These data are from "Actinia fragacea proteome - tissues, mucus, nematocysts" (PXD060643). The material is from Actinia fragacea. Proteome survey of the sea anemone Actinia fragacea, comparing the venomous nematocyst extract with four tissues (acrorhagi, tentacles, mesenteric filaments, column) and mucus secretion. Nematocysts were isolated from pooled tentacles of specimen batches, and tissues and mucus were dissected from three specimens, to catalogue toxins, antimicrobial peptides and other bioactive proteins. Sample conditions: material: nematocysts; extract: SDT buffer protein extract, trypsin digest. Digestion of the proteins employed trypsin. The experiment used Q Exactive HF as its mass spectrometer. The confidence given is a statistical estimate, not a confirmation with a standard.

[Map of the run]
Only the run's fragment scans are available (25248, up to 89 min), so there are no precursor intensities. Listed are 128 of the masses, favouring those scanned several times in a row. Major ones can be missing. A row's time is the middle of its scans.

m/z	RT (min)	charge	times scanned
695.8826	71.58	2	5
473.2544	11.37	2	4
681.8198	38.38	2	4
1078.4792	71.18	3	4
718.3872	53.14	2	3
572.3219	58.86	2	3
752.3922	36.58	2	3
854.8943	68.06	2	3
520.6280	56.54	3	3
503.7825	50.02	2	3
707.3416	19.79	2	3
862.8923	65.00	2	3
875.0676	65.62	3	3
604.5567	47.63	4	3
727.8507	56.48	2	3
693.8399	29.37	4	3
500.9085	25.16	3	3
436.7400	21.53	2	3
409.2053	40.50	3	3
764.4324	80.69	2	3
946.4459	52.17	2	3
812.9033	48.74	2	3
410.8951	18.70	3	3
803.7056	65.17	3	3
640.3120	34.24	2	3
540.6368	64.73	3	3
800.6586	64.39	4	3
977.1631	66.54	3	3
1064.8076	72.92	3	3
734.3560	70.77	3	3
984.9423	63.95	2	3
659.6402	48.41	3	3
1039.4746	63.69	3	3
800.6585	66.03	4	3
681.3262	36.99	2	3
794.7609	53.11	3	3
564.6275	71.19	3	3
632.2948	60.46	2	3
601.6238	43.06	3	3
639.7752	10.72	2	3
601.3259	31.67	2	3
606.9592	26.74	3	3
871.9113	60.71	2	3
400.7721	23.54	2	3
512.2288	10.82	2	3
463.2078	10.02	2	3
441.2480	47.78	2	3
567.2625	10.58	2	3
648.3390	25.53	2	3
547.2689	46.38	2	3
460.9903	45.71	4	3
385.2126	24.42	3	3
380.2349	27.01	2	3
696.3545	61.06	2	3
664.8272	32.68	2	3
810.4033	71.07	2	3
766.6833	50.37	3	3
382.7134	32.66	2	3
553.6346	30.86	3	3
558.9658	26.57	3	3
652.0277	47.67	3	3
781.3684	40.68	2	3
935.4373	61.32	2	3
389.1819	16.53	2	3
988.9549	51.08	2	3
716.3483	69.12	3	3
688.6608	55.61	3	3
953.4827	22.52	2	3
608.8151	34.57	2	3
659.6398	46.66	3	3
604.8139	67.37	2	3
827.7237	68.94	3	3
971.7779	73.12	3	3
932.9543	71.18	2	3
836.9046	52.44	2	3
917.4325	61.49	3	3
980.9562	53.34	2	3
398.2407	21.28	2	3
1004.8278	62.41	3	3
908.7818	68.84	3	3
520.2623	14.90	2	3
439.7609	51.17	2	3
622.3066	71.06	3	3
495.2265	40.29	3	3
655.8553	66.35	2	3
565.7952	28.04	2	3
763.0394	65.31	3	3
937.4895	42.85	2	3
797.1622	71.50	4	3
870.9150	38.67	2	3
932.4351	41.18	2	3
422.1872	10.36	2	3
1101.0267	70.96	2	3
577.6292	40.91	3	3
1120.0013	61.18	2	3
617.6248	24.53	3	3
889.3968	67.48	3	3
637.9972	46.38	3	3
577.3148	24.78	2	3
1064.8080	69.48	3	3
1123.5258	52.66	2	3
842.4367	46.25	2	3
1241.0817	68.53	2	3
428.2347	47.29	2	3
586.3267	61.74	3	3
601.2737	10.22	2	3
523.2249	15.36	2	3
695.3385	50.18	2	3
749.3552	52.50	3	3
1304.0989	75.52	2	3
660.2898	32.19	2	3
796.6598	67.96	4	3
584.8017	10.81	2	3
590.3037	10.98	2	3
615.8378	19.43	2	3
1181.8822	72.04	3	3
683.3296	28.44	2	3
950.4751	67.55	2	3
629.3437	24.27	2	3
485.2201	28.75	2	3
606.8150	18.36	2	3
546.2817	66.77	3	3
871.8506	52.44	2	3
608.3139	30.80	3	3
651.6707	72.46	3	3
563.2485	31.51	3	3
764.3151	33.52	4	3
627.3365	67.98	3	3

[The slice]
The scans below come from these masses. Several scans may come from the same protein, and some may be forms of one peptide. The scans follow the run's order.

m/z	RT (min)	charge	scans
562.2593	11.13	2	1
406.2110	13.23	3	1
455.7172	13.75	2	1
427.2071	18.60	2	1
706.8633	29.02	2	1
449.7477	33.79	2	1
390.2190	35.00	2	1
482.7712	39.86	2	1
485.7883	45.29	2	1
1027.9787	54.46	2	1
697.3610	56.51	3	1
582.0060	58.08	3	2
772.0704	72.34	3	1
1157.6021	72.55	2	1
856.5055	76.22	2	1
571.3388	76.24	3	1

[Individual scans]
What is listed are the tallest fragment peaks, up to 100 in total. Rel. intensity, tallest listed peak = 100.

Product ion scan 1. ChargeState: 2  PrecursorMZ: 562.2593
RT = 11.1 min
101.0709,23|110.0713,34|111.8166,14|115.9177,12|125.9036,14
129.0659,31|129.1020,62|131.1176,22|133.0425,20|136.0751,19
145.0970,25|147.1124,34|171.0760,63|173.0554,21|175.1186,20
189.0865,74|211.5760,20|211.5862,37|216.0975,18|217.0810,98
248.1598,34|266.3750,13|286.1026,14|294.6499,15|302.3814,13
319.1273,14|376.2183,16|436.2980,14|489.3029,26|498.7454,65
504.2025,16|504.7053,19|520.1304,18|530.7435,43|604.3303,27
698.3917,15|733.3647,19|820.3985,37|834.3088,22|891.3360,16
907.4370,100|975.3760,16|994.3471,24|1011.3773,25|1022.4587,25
Candidates, best first:
- TDSSEDLQTK: 0.99
From: Sperm-associated antigen 6 (LOC116290057, A0A6P8HJY2, Actinia tenebrosa)
Assignments: 101.0709 imm Q, 129.1020 y1-H2O, 147.1124 y1, 189.0865 a2, 217.0810 b2, 248.1598 y2, 286.1026 b3-H2O, 376.2183 y3, 489.3029 y4, 604.3303 y5, 733.3647 y6, 820.3985 y7, 907.4370 y8, 1022.4587 y9

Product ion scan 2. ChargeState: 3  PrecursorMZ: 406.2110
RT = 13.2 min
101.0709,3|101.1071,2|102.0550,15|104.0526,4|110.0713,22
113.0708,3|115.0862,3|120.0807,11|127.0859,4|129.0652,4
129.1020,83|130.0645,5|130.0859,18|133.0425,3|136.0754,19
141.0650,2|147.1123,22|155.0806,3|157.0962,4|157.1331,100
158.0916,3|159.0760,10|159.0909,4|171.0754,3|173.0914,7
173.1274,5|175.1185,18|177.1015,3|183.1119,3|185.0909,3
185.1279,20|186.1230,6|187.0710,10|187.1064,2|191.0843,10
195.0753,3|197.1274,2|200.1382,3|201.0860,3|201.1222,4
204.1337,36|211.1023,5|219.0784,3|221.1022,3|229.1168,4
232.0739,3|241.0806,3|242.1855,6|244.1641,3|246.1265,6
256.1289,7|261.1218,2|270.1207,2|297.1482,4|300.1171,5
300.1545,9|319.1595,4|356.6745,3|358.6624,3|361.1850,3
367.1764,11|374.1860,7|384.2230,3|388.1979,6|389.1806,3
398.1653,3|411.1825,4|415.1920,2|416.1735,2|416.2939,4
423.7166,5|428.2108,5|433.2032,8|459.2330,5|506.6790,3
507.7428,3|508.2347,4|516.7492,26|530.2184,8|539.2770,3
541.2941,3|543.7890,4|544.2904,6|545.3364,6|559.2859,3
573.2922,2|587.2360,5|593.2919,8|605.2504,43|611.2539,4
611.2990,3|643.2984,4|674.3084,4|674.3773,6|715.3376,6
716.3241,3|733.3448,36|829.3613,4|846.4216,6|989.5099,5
Candidates, best first:
- AIDAIKGDNDGK: 0.99
From: Lupus La protein homolog (LOC116298004, A0A6P8IAG4, Actinia tenebrosa)
Assignments: 101.1071 imm K, 129.1020 y1-H2O, 130.0859 y1-NH3, 147.1123 y1, 157.1331 a2, 159.0760 int DA-CO, 185.1279 b2, 186.1230 y2-H2O, 187.0710 int DA, 187.1064 y2-NH3, 201.1222 int ID-CO, 204.1337 y2, 229.1168 int ID, 242.1855 int IK, 300.1545 b3, 319.1595 y3, 358.6624 y7-NH3++, 367.1764 y7++, 415.1920 y4-H2O, 416.1735 y4-NH3, 423.7166 y8++, 433.2032 y4, 459.2330 y9++, 507.7428 y10-H2O++, 508.2347 y10-NH3++, 516.7492 y10++, 530.2184 y5-H2O, 573.2922 y11++, 587.2360 y6-H2O, 605.2504 y6, 715.3376 y7-H2O, 716.3241 y7-NH3, 733.3448 y7, 846.4216 y8
Another precursor seems to contribute: KPSDIEEIRK (3+, m/z 405.56): 416.2939 y3, 428.2108 b4, 541.2941 b5, 545.3364 y4, 674.3773 y5

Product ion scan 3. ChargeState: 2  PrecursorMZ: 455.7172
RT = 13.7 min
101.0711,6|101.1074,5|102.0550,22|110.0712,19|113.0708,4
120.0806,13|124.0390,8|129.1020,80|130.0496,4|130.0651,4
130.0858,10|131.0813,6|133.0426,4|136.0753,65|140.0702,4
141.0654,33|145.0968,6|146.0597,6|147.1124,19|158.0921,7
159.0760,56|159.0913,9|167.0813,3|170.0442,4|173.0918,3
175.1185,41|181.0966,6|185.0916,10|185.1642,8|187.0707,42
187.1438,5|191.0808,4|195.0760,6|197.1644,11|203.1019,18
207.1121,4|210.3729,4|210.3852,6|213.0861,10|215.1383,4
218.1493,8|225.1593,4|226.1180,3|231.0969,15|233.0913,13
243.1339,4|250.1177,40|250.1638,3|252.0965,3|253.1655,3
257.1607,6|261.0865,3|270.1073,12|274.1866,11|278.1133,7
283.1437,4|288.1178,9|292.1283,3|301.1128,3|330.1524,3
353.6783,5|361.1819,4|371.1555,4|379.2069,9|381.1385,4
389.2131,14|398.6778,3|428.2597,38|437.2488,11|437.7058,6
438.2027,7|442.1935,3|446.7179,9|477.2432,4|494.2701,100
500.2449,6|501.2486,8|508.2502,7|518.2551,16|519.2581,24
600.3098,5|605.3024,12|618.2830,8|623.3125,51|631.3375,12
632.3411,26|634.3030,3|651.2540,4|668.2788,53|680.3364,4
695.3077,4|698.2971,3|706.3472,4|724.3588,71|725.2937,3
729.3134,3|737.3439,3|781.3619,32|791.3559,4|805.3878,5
Candidates, best first:
- GETEGYVR: 0.99
From: Lupus La protein homolog (LOC116298004, A0A6P8IAG4, Actinia tenebrosa)
Assignments: 102.0550 imm E, 136.0753 imm Y, 158.0921 y1-NH3, 159.0760 a2, 175.1185 y1, 187.0707 b2, 257.1607 y2-NH3, 270.1073 b3-H2O, 274.1866 y2, 288.1178 b3, 353.6783 y6-H2O++, 437.2488 y3, 477.2432 y4-NH3, 494.2701 y4, 605.3024 y5-H2O, 623.3125 y5, 706.3472 y6-H2O, 724.3588 y6

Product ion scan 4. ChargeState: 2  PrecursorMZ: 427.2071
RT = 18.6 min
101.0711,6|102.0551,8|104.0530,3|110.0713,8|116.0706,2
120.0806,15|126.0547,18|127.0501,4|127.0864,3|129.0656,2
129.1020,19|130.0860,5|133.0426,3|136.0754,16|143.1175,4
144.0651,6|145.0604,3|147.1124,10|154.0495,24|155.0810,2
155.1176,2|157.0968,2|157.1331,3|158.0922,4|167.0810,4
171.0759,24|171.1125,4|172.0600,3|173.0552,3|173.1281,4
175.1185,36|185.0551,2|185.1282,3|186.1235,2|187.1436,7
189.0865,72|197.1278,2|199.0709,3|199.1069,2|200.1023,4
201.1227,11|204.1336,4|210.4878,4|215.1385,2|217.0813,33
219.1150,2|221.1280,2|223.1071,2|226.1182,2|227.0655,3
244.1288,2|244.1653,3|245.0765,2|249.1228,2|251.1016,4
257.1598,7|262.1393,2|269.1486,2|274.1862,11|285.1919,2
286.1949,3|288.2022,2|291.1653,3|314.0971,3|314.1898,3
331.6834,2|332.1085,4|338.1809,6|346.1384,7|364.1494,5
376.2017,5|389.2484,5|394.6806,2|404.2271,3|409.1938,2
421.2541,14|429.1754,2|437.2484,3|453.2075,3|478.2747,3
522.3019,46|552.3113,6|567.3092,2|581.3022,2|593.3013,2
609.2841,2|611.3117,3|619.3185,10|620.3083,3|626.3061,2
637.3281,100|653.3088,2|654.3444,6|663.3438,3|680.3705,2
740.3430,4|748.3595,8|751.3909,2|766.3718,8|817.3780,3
Candidates, best first:
- SEDTFVR: 0.99
From: Electron transfer flavoprotein subunit alpha (LOC116297087, A0A6P8HXJ6, Actinia tenebrosa)
Assignments: 102.0551 imm E, 120.0806 imm F, 158.0922 y1-NH3, 175.1185 y1, 189.0865 a2, 199.0709 b2-H2O, 217.0813 b2, 221.1280 int TF-CO, 227.0655 int ED-H2O, 245.0765 int ED, 249.1228 int TF, 257.1598 y2-NH3, 274.1862 y2, 314.0971 b3-H2O, 332.1085 b3, 346.1384 int DTF-H2O, 364.1494 int DTF, 404.2271 y3-NH3, 421.2541 y3, 522.3019 y4, 619.3185 y5-H2O, 620.3083 y5-NH3, 637.3281 y5, 748.3595 y6-H2O, 766.3718 y6

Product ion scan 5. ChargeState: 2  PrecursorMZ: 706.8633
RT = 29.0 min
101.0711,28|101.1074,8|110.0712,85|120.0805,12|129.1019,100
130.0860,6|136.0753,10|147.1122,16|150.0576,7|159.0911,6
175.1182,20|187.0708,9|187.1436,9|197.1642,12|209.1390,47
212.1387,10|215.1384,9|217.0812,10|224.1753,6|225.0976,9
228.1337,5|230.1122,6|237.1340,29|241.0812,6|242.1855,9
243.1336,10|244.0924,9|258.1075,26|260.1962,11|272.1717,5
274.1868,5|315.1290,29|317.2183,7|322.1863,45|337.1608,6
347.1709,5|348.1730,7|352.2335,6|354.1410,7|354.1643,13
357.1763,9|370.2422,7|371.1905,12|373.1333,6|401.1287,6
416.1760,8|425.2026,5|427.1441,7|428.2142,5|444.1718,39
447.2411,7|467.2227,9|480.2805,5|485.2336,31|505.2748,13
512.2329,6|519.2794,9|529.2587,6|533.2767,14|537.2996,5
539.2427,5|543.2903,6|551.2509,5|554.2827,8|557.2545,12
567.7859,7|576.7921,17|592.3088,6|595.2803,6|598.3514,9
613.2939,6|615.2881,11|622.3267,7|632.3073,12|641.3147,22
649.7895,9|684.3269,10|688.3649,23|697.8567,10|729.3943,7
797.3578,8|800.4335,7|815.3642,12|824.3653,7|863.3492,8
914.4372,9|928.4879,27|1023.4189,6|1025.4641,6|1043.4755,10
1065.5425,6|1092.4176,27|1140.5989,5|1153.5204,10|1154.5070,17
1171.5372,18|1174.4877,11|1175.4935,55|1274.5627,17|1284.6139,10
Candidates, best first:
- KIQEVMAQHSEL: 0.99
From: Mesencephalic astrocyte-derived neurotrophic factor homolog (LOC116307158, A0A6P8J5G5, Actinia tenebrosa)
Assignments: 101.0711 imm Q, 101.1074 a1, 110.0712 imm H, 224.1753 b2-H2O, 242.1855 b2, 243.1336 y2-H2O, 337.1608 int AQH, 348.1730 y3, 352.2335 b3-H2O, 354.1410 int HSE, 357.1763 int QEV, 370.2422 b3, 371.1905 int IQE, 467.2227 y4-H2O, 485.2336 y4, 533.2767 b9++, 567.7859 b10-H2O++, 576.7921 b10++, 595.2803 y5-H2O, 598.3514 b5, 613.2939 y5, 632.3073 b11-H2O++, 641.3147 b11++, 684.3269 y6, 697.8567 precursor-H2O++, 729.3943 b6, 797.3578 y7-H2O, 800.4335 b7, 815.3642 y7, 914.4372 y8, 928.4879 b8, 1025.4641 y9-H2O, 1043.4755 y9, 1065.5425 b9, 1153.5204 y10-H2O, 1154.5070 y10-NH3, 1171.5372 y10, 1284.6139 y11

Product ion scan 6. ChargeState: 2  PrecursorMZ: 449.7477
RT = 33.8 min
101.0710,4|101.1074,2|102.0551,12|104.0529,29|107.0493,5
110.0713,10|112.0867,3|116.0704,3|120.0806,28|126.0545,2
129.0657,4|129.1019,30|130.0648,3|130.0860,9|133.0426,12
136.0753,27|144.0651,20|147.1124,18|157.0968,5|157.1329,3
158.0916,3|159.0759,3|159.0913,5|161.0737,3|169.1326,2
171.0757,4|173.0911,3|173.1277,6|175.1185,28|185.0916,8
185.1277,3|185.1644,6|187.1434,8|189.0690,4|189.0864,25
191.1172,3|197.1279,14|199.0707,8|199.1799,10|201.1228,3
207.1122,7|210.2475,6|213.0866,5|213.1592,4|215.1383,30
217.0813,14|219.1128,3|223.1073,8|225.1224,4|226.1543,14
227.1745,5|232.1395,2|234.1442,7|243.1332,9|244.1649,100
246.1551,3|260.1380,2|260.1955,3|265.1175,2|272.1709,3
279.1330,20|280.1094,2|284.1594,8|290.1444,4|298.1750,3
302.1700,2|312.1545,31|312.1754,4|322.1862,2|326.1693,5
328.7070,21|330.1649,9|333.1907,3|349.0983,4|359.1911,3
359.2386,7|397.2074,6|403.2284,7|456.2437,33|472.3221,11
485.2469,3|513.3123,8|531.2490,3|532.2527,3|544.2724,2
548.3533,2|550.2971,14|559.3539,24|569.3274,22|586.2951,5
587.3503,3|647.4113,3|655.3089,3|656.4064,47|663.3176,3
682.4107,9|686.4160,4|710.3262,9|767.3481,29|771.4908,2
Candidates, best first:
- DTIIPDPK: 0.99
From: thioredoxin-dependent peroxiredoxin (LOC116302337, A0A6P8IL11, Actinia tenebrosa)
Assignments: 101.1074 imm K, 129.1019 y1-H2O, 130.0860 y1-NH3, 147.1124 y1, 189.0864 a2, 199.0707 b2-H2O, 217.0813 b2, 226.1543 y2-H2O, 244.1649 y2, 302.1700 a3, 312.1545 b3-H2O, 326.1693 int IPD, 330.1649 b3, 359.1911 y3, 456.2437 y4, 569.3274 y5, 682.4107 y6
Another precursor seems to contribute: MGC[+57.0215]FLDR (2+, m/z 449.70): 175.1185 y1, 189.0690 b2, 290.1444 y2, 349.0983 b3, 403.2284 y3, 550.2971 y4, 710.3262 y5, 767.3481 y6

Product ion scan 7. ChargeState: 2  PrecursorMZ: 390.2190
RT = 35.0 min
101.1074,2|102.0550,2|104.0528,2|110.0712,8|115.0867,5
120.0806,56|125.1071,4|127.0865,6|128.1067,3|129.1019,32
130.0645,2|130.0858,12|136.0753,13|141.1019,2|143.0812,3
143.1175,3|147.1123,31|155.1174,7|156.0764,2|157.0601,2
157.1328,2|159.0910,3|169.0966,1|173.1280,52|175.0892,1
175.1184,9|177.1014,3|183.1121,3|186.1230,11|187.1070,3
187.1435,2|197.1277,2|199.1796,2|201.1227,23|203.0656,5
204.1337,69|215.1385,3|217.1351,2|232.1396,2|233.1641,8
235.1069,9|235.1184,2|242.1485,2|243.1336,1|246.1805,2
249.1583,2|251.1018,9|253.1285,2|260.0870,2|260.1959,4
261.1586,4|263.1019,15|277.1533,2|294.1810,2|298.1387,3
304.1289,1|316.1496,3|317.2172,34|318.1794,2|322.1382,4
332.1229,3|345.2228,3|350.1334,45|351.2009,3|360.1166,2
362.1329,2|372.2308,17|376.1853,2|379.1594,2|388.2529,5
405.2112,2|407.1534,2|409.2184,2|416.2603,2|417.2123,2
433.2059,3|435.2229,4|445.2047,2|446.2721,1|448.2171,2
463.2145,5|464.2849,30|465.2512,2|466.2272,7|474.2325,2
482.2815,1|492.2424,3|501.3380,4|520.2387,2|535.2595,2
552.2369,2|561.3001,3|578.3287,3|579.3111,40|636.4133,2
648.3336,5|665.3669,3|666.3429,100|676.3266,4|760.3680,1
Candidates, best first:
- LSDFLGK: 0.99
From: thioredoxin-dependent peroxiredoxin (LOC116302337, A0A6P8IL11, Actinia tenebrosa)
Assignments: 101.1074 imm K, 120.0806 imm F, 129.1019 y1-H2O, 130.0858 y1-NH3, 147.1123 y1, 173.1280 a2, 183.1121 b2-H2O, 186.1230 y2-H2O, 187.1070 y2-NH3, 201.1227 b2, 203.0656 int SD, 204.1337 y2, 233.1641 int FL-CO, 235.1069 int DF-CO, 261.1586 int FL, 263.1019 int DF, 298.1387 b3-H2O, 316.1496 b3, 317.2172 y3, 318.1794 int FLG, 332.1229 int SDF-H2O, 350.1334 int SDF, 376.1853 int DFL, 433.2059 int DFLG, 435.2229 a4, 445.2047 b4-H2O, 446.2721 y4-H2O, 463.2145 b4, 464.2849 y4, 561.3001 y5-H2O, 579.3111 y5, 648.3336 y6-H2O, 666.3429 y6

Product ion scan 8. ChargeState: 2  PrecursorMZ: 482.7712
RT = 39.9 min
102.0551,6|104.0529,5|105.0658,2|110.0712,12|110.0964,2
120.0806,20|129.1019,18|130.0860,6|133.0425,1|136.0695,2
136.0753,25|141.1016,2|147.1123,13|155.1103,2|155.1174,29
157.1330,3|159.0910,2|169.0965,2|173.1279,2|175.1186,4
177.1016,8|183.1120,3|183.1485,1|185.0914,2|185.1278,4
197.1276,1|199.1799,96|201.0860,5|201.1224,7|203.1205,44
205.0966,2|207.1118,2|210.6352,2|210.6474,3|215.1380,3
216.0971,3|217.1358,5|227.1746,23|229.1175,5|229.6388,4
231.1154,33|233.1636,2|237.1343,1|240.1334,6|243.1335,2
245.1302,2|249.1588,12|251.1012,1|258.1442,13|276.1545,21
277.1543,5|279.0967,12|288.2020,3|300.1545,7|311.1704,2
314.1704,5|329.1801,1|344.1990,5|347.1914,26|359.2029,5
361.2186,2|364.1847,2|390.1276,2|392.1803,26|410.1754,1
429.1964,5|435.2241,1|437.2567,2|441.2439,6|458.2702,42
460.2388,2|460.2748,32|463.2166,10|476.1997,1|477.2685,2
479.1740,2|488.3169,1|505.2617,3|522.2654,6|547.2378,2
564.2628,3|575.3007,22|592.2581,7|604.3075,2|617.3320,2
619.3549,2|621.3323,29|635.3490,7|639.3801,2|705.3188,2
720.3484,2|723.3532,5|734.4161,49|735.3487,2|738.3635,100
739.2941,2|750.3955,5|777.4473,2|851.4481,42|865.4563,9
Candidates, best first:
- ILYDLAEK: 0.99
From: Electron transfer flavoprotein subunit alpha (LOC116297087, A0A6P8HXJ6, Actinia tenebrosa)
Assignments: 102.0551 imm E, 129.1019 y1-H2O, 130.0860 y1-NH3, 136.0753 imm Y, 147.1123 y1, 157.1330 int LA-CO, 185.1278 int LA, 199.1799 a2, 201.0860 int AE, 201.1224 int DL-CO, 227.1746 b2, 229.1175 int DL, 249.1588 int LY-CO, 251.1012 int YD-CO, 258.1442 y2-H2O, 276.1545 y2, 277.1543 int LY, 279.0967 int YD, 300.1545 int DLA, 314.1704 int LAE, 329.1801 y3-H2O, 347.1914 y3, 392.1803 int LYD, 429.1964 int DLAE, 460.2748 y4, 463.2166 int YDLA, 477.2685 a4, 505.2617 b4, 575.3007 y5, 720.3484 y6-H2O, 738.3635 y6, 851.4481 y7

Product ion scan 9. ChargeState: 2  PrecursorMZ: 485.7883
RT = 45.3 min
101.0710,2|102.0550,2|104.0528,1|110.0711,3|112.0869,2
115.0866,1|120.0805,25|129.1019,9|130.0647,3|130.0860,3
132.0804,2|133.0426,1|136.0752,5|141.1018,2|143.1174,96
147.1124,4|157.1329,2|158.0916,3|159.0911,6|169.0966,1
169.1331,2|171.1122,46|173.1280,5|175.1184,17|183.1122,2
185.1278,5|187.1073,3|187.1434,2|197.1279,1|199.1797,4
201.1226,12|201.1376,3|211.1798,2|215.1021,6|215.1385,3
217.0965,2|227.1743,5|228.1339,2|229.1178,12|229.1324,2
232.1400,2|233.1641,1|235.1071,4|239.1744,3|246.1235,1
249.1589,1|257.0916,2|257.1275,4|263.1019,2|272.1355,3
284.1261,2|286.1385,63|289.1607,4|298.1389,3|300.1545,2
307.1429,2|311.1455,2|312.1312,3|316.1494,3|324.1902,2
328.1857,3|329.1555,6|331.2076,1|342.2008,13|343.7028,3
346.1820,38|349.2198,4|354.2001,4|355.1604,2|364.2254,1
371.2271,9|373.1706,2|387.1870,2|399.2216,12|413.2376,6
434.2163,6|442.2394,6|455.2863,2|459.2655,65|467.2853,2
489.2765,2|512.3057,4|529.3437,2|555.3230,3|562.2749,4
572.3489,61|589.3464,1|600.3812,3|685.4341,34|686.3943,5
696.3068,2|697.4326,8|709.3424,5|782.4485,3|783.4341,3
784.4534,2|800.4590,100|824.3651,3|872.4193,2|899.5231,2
Candidates, best first:
- DLGIIIGGGR: 0.99
From: Disks large homolog 5-like (LOC116298492, A0A6P8I660, Actinia tenebrosa)
Assignments: 112.0869 imm R-NH3, 143.1174 int LG-CO, 158.0916 y1-NH3, 171.1122 int LG, 175.1184 y1, 199.1797 int II-CO, 201.1226 a2, 227.1743 int II, 228.1339 int IGG, 229.1178 b2, 232.1400 y2, 272.1355 y3-NH3, 286.1385 b3, 289.1607 y3, 329.1555 y4-NH3, 346.1820 y4, 371.2271 a4, 399.2216 b4, 442.2394 y5-NH3, 459.2655 y5, 512.3057 b5, 555.3230 y6-NH3, 572.3489 y6, 685.4341 y7

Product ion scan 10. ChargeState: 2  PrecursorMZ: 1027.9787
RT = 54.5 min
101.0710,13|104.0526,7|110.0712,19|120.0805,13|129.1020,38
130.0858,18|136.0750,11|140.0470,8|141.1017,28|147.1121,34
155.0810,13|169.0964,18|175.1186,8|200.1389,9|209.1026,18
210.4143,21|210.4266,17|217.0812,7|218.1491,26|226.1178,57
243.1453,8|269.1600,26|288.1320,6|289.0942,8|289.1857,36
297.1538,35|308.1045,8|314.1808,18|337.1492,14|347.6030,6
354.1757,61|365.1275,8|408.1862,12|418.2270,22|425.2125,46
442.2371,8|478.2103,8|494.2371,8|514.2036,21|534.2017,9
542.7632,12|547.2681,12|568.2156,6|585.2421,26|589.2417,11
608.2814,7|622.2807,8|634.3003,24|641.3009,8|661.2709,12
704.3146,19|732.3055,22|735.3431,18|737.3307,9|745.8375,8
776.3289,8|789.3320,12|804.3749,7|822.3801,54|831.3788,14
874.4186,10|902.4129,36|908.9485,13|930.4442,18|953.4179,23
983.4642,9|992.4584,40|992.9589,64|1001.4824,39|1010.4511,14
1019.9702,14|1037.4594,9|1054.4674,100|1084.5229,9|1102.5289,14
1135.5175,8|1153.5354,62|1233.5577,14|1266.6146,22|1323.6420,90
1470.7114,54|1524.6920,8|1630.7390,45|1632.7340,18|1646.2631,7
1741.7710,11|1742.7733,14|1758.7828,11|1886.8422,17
Candidates, best first:
- APGAQC[+57.0215]FGLVTMSTSEEAAK: 0.99
From: Scaffold attachment factor B1-like isoform X1 (LOC116296390, A0A6P8I6C1, Actinia tenebrosa)
Assignments: 101.0710 imm Q, 104.0526 imm M, 120.0805 imm F, 129.1020 y1-H2O, 130.0858 y1-NH3, 141.1017 a2, 147.1121 y1, 155.0810 int PG, 169.0964 b2, 200.1389 y2-H2O, 217.0812 int SE, 218.1491 y2, 226.1178 b3, 269.1600 a4, 289.0942 int QC[+57.0215], 289.1857 y3, 297.1538 b4, 308.1045 int C[+57.0215]F, 354.1757 int PGAQ, 365.1275 int C[+57.0215]FG, 408.1862 b5-NH3, 418.2270 y4, 425.2125 b5, 478.2103 int C[+57.0215]FGL, 514.2036 int PGAQC[+57.0215], 547.2681 y5, 568.2156 b6-NH3, 585.2421 b6, 634.3003 y6, 661.2709 int PGAQC[+57.0215]F, 704.3146 a7, 732.3055 b7, 735.3431 y7, 789.3320 b8, 804.3749 y8-H2O, 822.3801 y8, 874.4186 a9, 902.4129 b9, 953.4179 y9, 983.4642 b10-H2O, 992.4584 y19++, 992.9589 y19++ isotope, 1001.4824 b10, 1054.4674 y10, 1084.5229 b11-H2O, 1102.5289 b11, 1135.5175 y11-H2O, 1153.5354 y11, 1266.6146 y12, 1323.6420 y13, 1470.7114 y14, 1630.7390 y15, 1741.7710 y16-NH3, 1742.7733 y16-NH3 isotope, 1758.7828 y16, 1886.8422 y18

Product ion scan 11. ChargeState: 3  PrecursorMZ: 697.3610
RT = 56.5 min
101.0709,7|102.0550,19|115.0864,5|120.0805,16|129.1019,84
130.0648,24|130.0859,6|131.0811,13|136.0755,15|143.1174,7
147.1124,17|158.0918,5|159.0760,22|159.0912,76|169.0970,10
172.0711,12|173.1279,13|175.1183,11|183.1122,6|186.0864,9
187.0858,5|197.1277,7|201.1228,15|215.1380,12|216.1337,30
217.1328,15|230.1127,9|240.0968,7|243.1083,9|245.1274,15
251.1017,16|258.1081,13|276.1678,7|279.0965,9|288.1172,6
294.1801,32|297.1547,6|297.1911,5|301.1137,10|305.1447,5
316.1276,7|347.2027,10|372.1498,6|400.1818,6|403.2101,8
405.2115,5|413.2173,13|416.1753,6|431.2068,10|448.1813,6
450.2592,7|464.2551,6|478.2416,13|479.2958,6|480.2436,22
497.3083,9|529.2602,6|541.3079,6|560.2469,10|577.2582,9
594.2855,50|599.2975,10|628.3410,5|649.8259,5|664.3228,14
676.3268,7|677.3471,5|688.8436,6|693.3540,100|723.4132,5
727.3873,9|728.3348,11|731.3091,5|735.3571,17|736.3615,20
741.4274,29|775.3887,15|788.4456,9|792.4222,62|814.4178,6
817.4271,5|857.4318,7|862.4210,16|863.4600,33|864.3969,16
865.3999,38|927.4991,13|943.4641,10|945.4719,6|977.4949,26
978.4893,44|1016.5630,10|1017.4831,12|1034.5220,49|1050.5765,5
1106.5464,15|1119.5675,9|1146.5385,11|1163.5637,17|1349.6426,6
Candidates, best first:
- ISKPAPFWEGNAVVNGEFK: 0.99
From: thioredoxin-dependent peroxiredoxin (LOC116302337, A0A6P8IL11, Actinia tenebrosa)
Assignments: 102.0550 imm E, 120.0805 imm F, 129.1019 y1-H2O, 130.0859 y1-NH3, 147.1124 y1, 158.0918 int NA-CO, 159.0912 imm W, 169.0970 int PA, 172.0711 int GN, 173.1279 a2, 183.1122 b2-H2O, 186.0864 int NA, 201.1228 b2, 216.1337 int SK, 217.1328 int PF-CO, 243.1083 int GNA, 245.1274 int PF, 294.1801 y2, 297.1911 int KPA, 301.1137 int EGN, 316.1276 int WE, 372.1498 int EGNA, 400.1818 int VNGE, 405.2115 y3-H2O, 413.2173 int PAPF, 431.2068 int PFW, 448.1813 int NGEF, 464.2551 b8++, 479.2958 b5-H2O, 480.2436 y4, 497.3083 b5, 560.2469 int PFWE, 577.2582 y5-NH3, 594.2855 y5, 599.2975 int PAPFW, 649.8259 b12++, 676.3268 y6-NH3, 693.3540 y6, 723.4132 b7-H2O, 728.3348 int PAPFWE, 731.3091 int PFWEGN, 741.4274 b7, 775.3887 y7-NH3, 792.4222 y7, 863.4600 y8, 927.4991 b8, 945.4719 y17++, 977.4949 y9, 1034.5220 y10, 1146.5385 y11-NH3, 1163.5637 y11, 1349.6426 y12
Another precursor seems to contribute: SAEQLEAWMATR (2+, m/z 696.83): 159.0760 b2, 175.1183 y1, 276.1678 y2, 288.1172 b3, 347.2027 y3, 416.1753 b4, 478.2416 y4, 529.2602 b5, 664.3228 y5, 735.3571 y6, 864.3969 y7

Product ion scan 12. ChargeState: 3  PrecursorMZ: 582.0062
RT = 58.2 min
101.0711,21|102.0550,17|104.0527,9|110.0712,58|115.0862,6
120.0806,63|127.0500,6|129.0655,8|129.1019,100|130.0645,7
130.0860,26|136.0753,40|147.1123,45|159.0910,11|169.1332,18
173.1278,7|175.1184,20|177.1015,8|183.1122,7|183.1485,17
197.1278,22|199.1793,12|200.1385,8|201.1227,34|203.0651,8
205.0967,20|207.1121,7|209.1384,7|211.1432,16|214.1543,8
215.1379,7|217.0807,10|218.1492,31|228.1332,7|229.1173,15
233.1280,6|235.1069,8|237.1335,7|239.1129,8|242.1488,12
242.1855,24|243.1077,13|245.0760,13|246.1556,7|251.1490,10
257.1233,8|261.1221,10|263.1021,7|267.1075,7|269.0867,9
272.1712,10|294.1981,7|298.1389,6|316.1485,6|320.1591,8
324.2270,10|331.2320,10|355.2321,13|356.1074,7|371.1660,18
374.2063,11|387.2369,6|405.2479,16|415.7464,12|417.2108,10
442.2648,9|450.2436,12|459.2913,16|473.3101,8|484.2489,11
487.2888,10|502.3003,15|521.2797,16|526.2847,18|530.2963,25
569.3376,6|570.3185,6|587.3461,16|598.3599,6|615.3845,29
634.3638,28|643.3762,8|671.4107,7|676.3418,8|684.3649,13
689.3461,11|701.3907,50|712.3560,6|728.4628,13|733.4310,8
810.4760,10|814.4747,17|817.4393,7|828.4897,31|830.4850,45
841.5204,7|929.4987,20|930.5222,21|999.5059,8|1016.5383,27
Candidates, best first:
- LKYPLLSDLNQQIAK: 0.99
From: thioredoxin-dependent peroxiredoxin (LOC116302337, A0A6P8IL11, Actinia tenebrosa)
Assignments: 101.0711 imm Q, 129.1019 y1-H2O, 130.0860 y1-NH3, 136.0753 imm Y, 147.1123 y1, 200.1385 y2-H2O, 201.1227 y2-NH3, 218.1492 y2, 242.1855 b2, 298.1389 int LSD-H2O, 316.1485 int LSD, 324.2270 int PLL, 331.2320 y3, 371.1660 int NQQ, 374.2063 int YPL, 387.2369 b3-H2O, 405.2479 b3, 442.2648 y4-NH3, 459.2913 y4, 484.2489 int LNQQ, 487.2888 int YPLL, 502.3003 b4, 526.2847 int PLLSD, 570.3185 y5-NH3, 587.3461 y5, 598.3599 b5-NH3, 615.3845 b5, 684.3649 y6-NH3, 701.3907 y6, 728.4628 b6, 814.4747 y7, 929.4987 y8, 930.5222 b8, 999.5059 y9-NH3, 1016.5383 y9

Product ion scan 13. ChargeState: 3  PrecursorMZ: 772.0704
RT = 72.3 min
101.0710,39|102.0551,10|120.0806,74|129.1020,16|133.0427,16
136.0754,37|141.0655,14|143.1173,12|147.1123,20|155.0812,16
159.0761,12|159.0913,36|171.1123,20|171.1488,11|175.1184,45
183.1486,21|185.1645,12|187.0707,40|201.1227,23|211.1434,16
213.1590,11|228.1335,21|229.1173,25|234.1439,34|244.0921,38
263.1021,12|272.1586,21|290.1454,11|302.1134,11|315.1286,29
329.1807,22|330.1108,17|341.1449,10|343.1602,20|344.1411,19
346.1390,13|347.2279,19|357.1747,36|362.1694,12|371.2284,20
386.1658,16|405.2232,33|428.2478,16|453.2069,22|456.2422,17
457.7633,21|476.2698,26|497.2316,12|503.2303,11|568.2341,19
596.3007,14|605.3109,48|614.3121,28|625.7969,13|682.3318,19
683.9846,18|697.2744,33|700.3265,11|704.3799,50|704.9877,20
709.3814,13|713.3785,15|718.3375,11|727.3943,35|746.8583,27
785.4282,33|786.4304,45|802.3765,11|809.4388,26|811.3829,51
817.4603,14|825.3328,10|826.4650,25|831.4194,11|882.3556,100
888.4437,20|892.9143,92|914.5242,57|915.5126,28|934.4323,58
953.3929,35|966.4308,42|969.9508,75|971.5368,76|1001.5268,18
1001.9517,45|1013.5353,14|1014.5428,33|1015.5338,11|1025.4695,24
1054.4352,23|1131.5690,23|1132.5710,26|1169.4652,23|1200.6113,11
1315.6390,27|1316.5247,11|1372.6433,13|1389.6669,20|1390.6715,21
Candidates, best first:
- LGGEVSALVVGSNC[+57.0215]GPIVEELSK: 0.99
From: Electron transfer flavoprotein subunit alpha (LOC116297087, A0A6P8HXJ6, Actinia tenebrosa)
Assignments: 102.0551 imm E, 129.1020 y1-H2O, 133.0427 imm C(cam), 143.1173 a2, 147.1123 y1, 171.1123 b2, 228.1335 b3, 234.1439 y2, 244.0921 int GGE, 272.1586 int SAL, 329.1807 a4, 343.1602 int GGEV, 347.2279 y3, 357.1747 b4, 371.2284 int VSAL, 428.2478 a5, 456.2422 b5, 457.7633 y8++, 476.2698 y4, 596.3007 b7-H2O, 605.3109 y5, 614.3121 b7, 704.3799 y6, 709.3814 b8-H2O, 727.3943 b8, 817.4603 y7, 826.4650 b9, 914.5242 y8, 971.5368 y9, 1131.5690 y10, 1132.5710 y10 isotope, 1372.6433 y13-NH3, 1389.6669 y13, 1390.6715 y13 isotope

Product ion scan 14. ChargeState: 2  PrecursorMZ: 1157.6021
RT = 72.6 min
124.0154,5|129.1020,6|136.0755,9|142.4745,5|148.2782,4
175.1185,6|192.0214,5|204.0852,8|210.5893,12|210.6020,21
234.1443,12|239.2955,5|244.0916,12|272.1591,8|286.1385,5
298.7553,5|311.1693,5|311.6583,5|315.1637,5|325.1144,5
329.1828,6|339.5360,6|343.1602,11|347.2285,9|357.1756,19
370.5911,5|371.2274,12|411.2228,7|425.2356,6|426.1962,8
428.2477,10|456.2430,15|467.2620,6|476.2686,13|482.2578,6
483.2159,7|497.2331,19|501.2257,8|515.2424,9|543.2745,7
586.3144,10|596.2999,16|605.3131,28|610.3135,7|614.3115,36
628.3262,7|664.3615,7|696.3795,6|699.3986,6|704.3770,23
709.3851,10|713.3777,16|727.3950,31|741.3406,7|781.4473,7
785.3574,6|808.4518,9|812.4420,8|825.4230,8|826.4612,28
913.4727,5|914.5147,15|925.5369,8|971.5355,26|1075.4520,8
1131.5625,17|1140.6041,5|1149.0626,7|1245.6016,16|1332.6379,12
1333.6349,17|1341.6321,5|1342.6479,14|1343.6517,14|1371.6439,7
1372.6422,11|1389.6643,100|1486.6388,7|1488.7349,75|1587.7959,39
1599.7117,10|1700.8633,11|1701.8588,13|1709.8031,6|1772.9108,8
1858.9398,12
The same neutral mass as scan 13, in a different charge state and at about the same time. Recurring here: that scan's y3, y4, y5, y6, y8, y9, y10 and y13.
Candidates, best first:
- LGGEVSALVVGSNC[+57.0215]GPIVEELSK: 0.99
From: Electron transfer flavoprotein subunit alpha (LOC116297087, A0A6P8HXJ6, Actinia tenebrosa)
Assignments: 129.1020 y1-H2O, 234.1443 y2, 244.0916 int GGE, 272.1591 int SAL, 286.1385 int GEV, 329.1828 a4, 343.1602 int GGEV, 347.2285 y3, 357.1756 b4, 371.2274 int VSAL, 428.2477 a5, 456.2430 b5, 476.2686 y4, 543.2745 b6, 586.3144 a7, 596.2999 b7-H2O, 605.3131 y5, 614.3115 b7, 699.3986 a8, 704.3770 y6, 709.3851 b8-H2O, 727.3950 b8, 808.4518 b9-H2O, 826.4612 b9, 914.5147 y8, 925.5369 b10, 971.5355 y9, 1131.5625 y10, 1149.0626 precursor-NH3++, 1245.6016 y11, 1332.6379 y12, 1333.6349 y12 isotope, 1343.6517 b14, 1371.6439 y13-H2O, 1372.6422 y13-NH3, 1389.6643 y13, 1488.7349 y14, 1587.7959 y15, 1700.8633 y16, 1701.8588 y16 isotope, 1858.9398 y18

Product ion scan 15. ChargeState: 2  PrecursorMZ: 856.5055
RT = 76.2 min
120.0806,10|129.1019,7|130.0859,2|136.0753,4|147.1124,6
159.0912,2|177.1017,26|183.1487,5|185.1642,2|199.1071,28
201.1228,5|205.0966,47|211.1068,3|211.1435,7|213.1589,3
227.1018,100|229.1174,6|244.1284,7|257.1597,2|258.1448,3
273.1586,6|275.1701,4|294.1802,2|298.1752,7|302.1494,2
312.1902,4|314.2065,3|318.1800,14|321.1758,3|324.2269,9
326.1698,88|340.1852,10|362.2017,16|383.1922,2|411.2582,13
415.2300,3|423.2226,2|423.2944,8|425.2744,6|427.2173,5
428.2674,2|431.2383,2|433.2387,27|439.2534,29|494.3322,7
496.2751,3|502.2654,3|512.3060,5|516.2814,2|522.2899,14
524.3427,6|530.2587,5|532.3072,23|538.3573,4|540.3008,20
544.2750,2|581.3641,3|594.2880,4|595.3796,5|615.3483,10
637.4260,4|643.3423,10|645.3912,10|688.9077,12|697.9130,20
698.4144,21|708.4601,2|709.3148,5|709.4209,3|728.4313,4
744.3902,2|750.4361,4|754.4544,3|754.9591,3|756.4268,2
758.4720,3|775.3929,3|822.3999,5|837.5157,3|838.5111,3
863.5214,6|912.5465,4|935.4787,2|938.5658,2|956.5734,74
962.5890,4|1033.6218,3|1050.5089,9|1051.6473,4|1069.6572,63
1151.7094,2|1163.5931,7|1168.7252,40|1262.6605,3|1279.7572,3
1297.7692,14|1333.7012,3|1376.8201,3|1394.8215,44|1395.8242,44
Candidates, best first:
- GFLPEVLTPLIVASQK: 0.99
From: Electron transfer flavoprotein subunit alpha (LOC116297087, A0A6P8HXJ6, Actinia tenebrosa)
Assignments: 120.0806 imm F, 129.1019 y1-H2O, 130.0859 y1-NH3, 147.1124 y1, 177.1017 a2, 183.1487 int LP-CO, 185.1642 int VL-CO, 199.1071 int TP, 201.1228 int EV-CO, 205.0966 b2, 211.1068 int EV-H2O, 211.1435 int LP, 213.1589 int VL, 227.1018 int PE, 229.1174 int EV, 257.1597 y2-H2O, 258.1448 y2-NH3, 275.1701 y2, 294.1802 int LTP-H2O, 312.1902 int LTP, 314.2065 int VLT, 318.1800 b3, 324.2269 int PLI, 326.1698 int PEV, 340.1852 int LPE, 362.2017 y3, 411.2582 int VLTP, 415.2300 b4, 423.2944 int PLIV, 425.2744 int LTPL, 428.2674 y8++, 433.2387 y4, 439.2534 int LPEV, 494.3322 int PLIVA, 516.2814 a5, 532.3072 y5, 540.3008 int PEVLT, 544.2750 b5, 581.3641 int PLIVAS, 615.3483 a6, 643.3423 b6, 645.3912 y6, 688.9077 y13-H2O++, 697.9130 y13++, 698.4144 y13++ isotope, 728.4313 a7, 754.4544 y14++, 754.9591 y14++ isotope, 756.4268 b7, 758.4720 y7, 837.5157 y8-H2O, 938.5658 y9-H2O, 956.5734 y9, 1051.6473 y10-H2O, 1069.6572 y10, 1151.7094 y11-NH3, 1168.7252 y11, 1279.7572 b12, 1297.7692 y12, 1376.8201 y13-H2O, 1394.8215 y13, 1395.8242 y13 isotope

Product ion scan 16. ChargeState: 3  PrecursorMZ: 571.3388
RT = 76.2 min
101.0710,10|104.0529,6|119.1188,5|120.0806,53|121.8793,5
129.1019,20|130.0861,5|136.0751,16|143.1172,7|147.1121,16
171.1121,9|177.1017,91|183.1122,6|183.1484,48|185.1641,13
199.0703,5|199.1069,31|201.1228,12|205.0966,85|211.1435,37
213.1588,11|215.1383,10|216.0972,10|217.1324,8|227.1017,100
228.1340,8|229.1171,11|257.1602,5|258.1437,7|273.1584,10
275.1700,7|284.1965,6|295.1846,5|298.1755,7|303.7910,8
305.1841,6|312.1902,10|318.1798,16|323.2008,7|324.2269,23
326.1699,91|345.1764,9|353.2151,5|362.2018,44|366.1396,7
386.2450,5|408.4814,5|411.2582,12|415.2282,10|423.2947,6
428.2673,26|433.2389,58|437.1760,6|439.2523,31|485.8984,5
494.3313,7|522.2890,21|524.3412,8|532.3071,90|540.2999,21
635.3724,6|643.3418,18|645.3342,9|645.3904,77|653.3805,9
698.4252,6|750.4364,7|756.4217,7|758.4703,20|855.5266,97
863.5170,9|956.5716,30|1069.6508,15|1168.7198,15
Same neutral mass as scan 15, in a different charge state and at about the same time. The peaks in common include scan 15's y4, y5, y6, y7, y8++, y9, y10 and y11.
Candidates, best first:
- GFLPEVLTPLIVASQK: 0.99
From: Electron transfer flavoprotein subunit alpha (LOC116297087, A0A6P8HXJ6, Actinia tenebrosa)
Assignments: 101.0710 imm Q, 120.0806 imm F, 129.1019 y1-H2O, 130.0861 y1-NH3, 143.1172 int VA-CO, 147.1121 y1, 171.1121 int VA, 177.1017 a2, 183.1484 int LP-CO, 185.1641 int VL-CO, 199.1069 int TP, 201.1228 int EV-CO, 205.0966 b2, 211.1435 int LP, 213.1588 int VL, 215.1383 int LT, 216.0972 int SQ, 227.1017 int PE, 229.1171 int EV, 257.1602 y2-H2O, 258.1437 y2-NH3, 275.1700 y2, 284.1965 int IVA, 312.1902 int LTP, 318.1798 b3, 323.2008 y6++, 324.2269 int PLI, 326.1699 int PEV, 345.1764 y3-NH3, 362.2018 y3, 411.2582 int VLTP, 415.2282 b4, 423.2947 int PLIV, 428.2673 y8++, 433.2389 y4, 439.2523 int LPEV, 494.3313 int PLIVA, 532.3071 y5, 540.2999 int PEVLT, 643.3418 b6, 645.3904 y6, 756.4217 b7, 758.4703 y7, 855.5266 y8, 956.5716 y9, 1069.6508 y10, 1168.7198 y11

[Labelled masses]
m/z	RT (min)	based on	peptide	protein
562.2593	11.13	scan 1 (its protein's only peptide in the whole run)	TDSSEDLQTK	Sperm-associated antigen 6 (A0A6P8HJY2) (rests on one peptide)
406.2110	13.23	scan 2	AIDAIKGDNDGK	Lupus La protein homolog (A0A6P8IAG4)
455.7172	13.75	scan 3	GETEGYVR	Lupus La protein homolog (A0A6P8IAG4)
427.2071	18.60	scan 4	SEDTFVR	Electron transfer flavoprotein subunit alpha (A0A6P8HXJ6)
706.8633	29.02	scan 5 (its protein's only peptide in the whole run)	KIQEVMAQHSEL	Mesencephalic astrocyte-derived neurotrophic factor homolog (A0A6P8J5G5) (rests on one peptide)
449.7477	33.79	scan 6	DTIIPDPK	thioredoxin-dependent peroxiredoxin (A0A6P8IL11)
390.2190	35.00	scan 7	LSDFLGK	thioredoxin-dependent peroxiredoxin (A0A6P8IL11)
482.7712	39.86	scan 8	ILYDLAEK	Electron transfer flavoprotein subunit alpha (A0A6P8HXJ6)
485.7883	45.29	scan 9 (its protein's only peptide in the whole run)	DLGIIIGGGR	Disks large homolog 5-like (A0A6P8I660) (rests on one peptide)
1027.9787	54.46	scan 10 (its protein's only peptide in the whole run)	APGAQC[+57.0215]FGLVTMSTSEEAAK	Scaffold attachment factor B1-like isoform X1 (A0A6P8I6C1) (rests on one peptide)
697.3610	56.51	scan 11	ISKPAPFWEGNAVVNGEFK	thioredoxin-dependent peroxiredoxin (A0A6P8IL11)
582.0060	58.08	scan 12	LKYPLLSDLNQQIAK	thioredoxin-dependent peroxiredoxin (A0A6P8IL11)
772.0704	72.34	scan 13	LGGEVSALVVGSNC[+57.0215]GPIVEELSK	Electron transfer flavoprotein subunit alpha (A0A6P8HXJ6)
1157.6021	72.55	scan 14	LGGEVSALVVGSNC[+57.0215]GPIVEELSK	Electron transfer flavoprotein subunit alpha (A0A6P8HXJ6)
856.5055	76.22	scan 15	GFLPEVLTPLIVASQK	Electron transfer flavoprotein subunit alpha (A0A6P8HXJ6)
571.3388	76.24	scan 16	GFLPEVLTPLIVASQK	Electron transfer flavoprotein subunit alpha (A0A6P8HXJ6)

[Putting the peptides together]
- Scans 2 and 3: 2 peptides of Lupus La protein homolog (LOC116298004, A0A6P8IAG4, Actinia tenebrosa). These scans cover residues 277-284 and 294-305 of its 413 residues.
- Scans 4, 8, 13, 14, 15 and 16: 4 peptides of Electron transfer flavoprotein subunit alpha (LOC116297087, A0A6P8HXJ6, Actinia tenebrosa). These scans cover residues 55-77, 94-109, 148-154 and 242-249 of its 339 residues.
- Scans 6, 7, 11 and 12: 4 peptides of thioredoxin-dependent peroxiredoxin (LOC116302337, A0A6P8IL11, Actinia tenebrosa). These scans cover residues 66-84, 88-94, 157-171 and 239-246 of its 262 residues.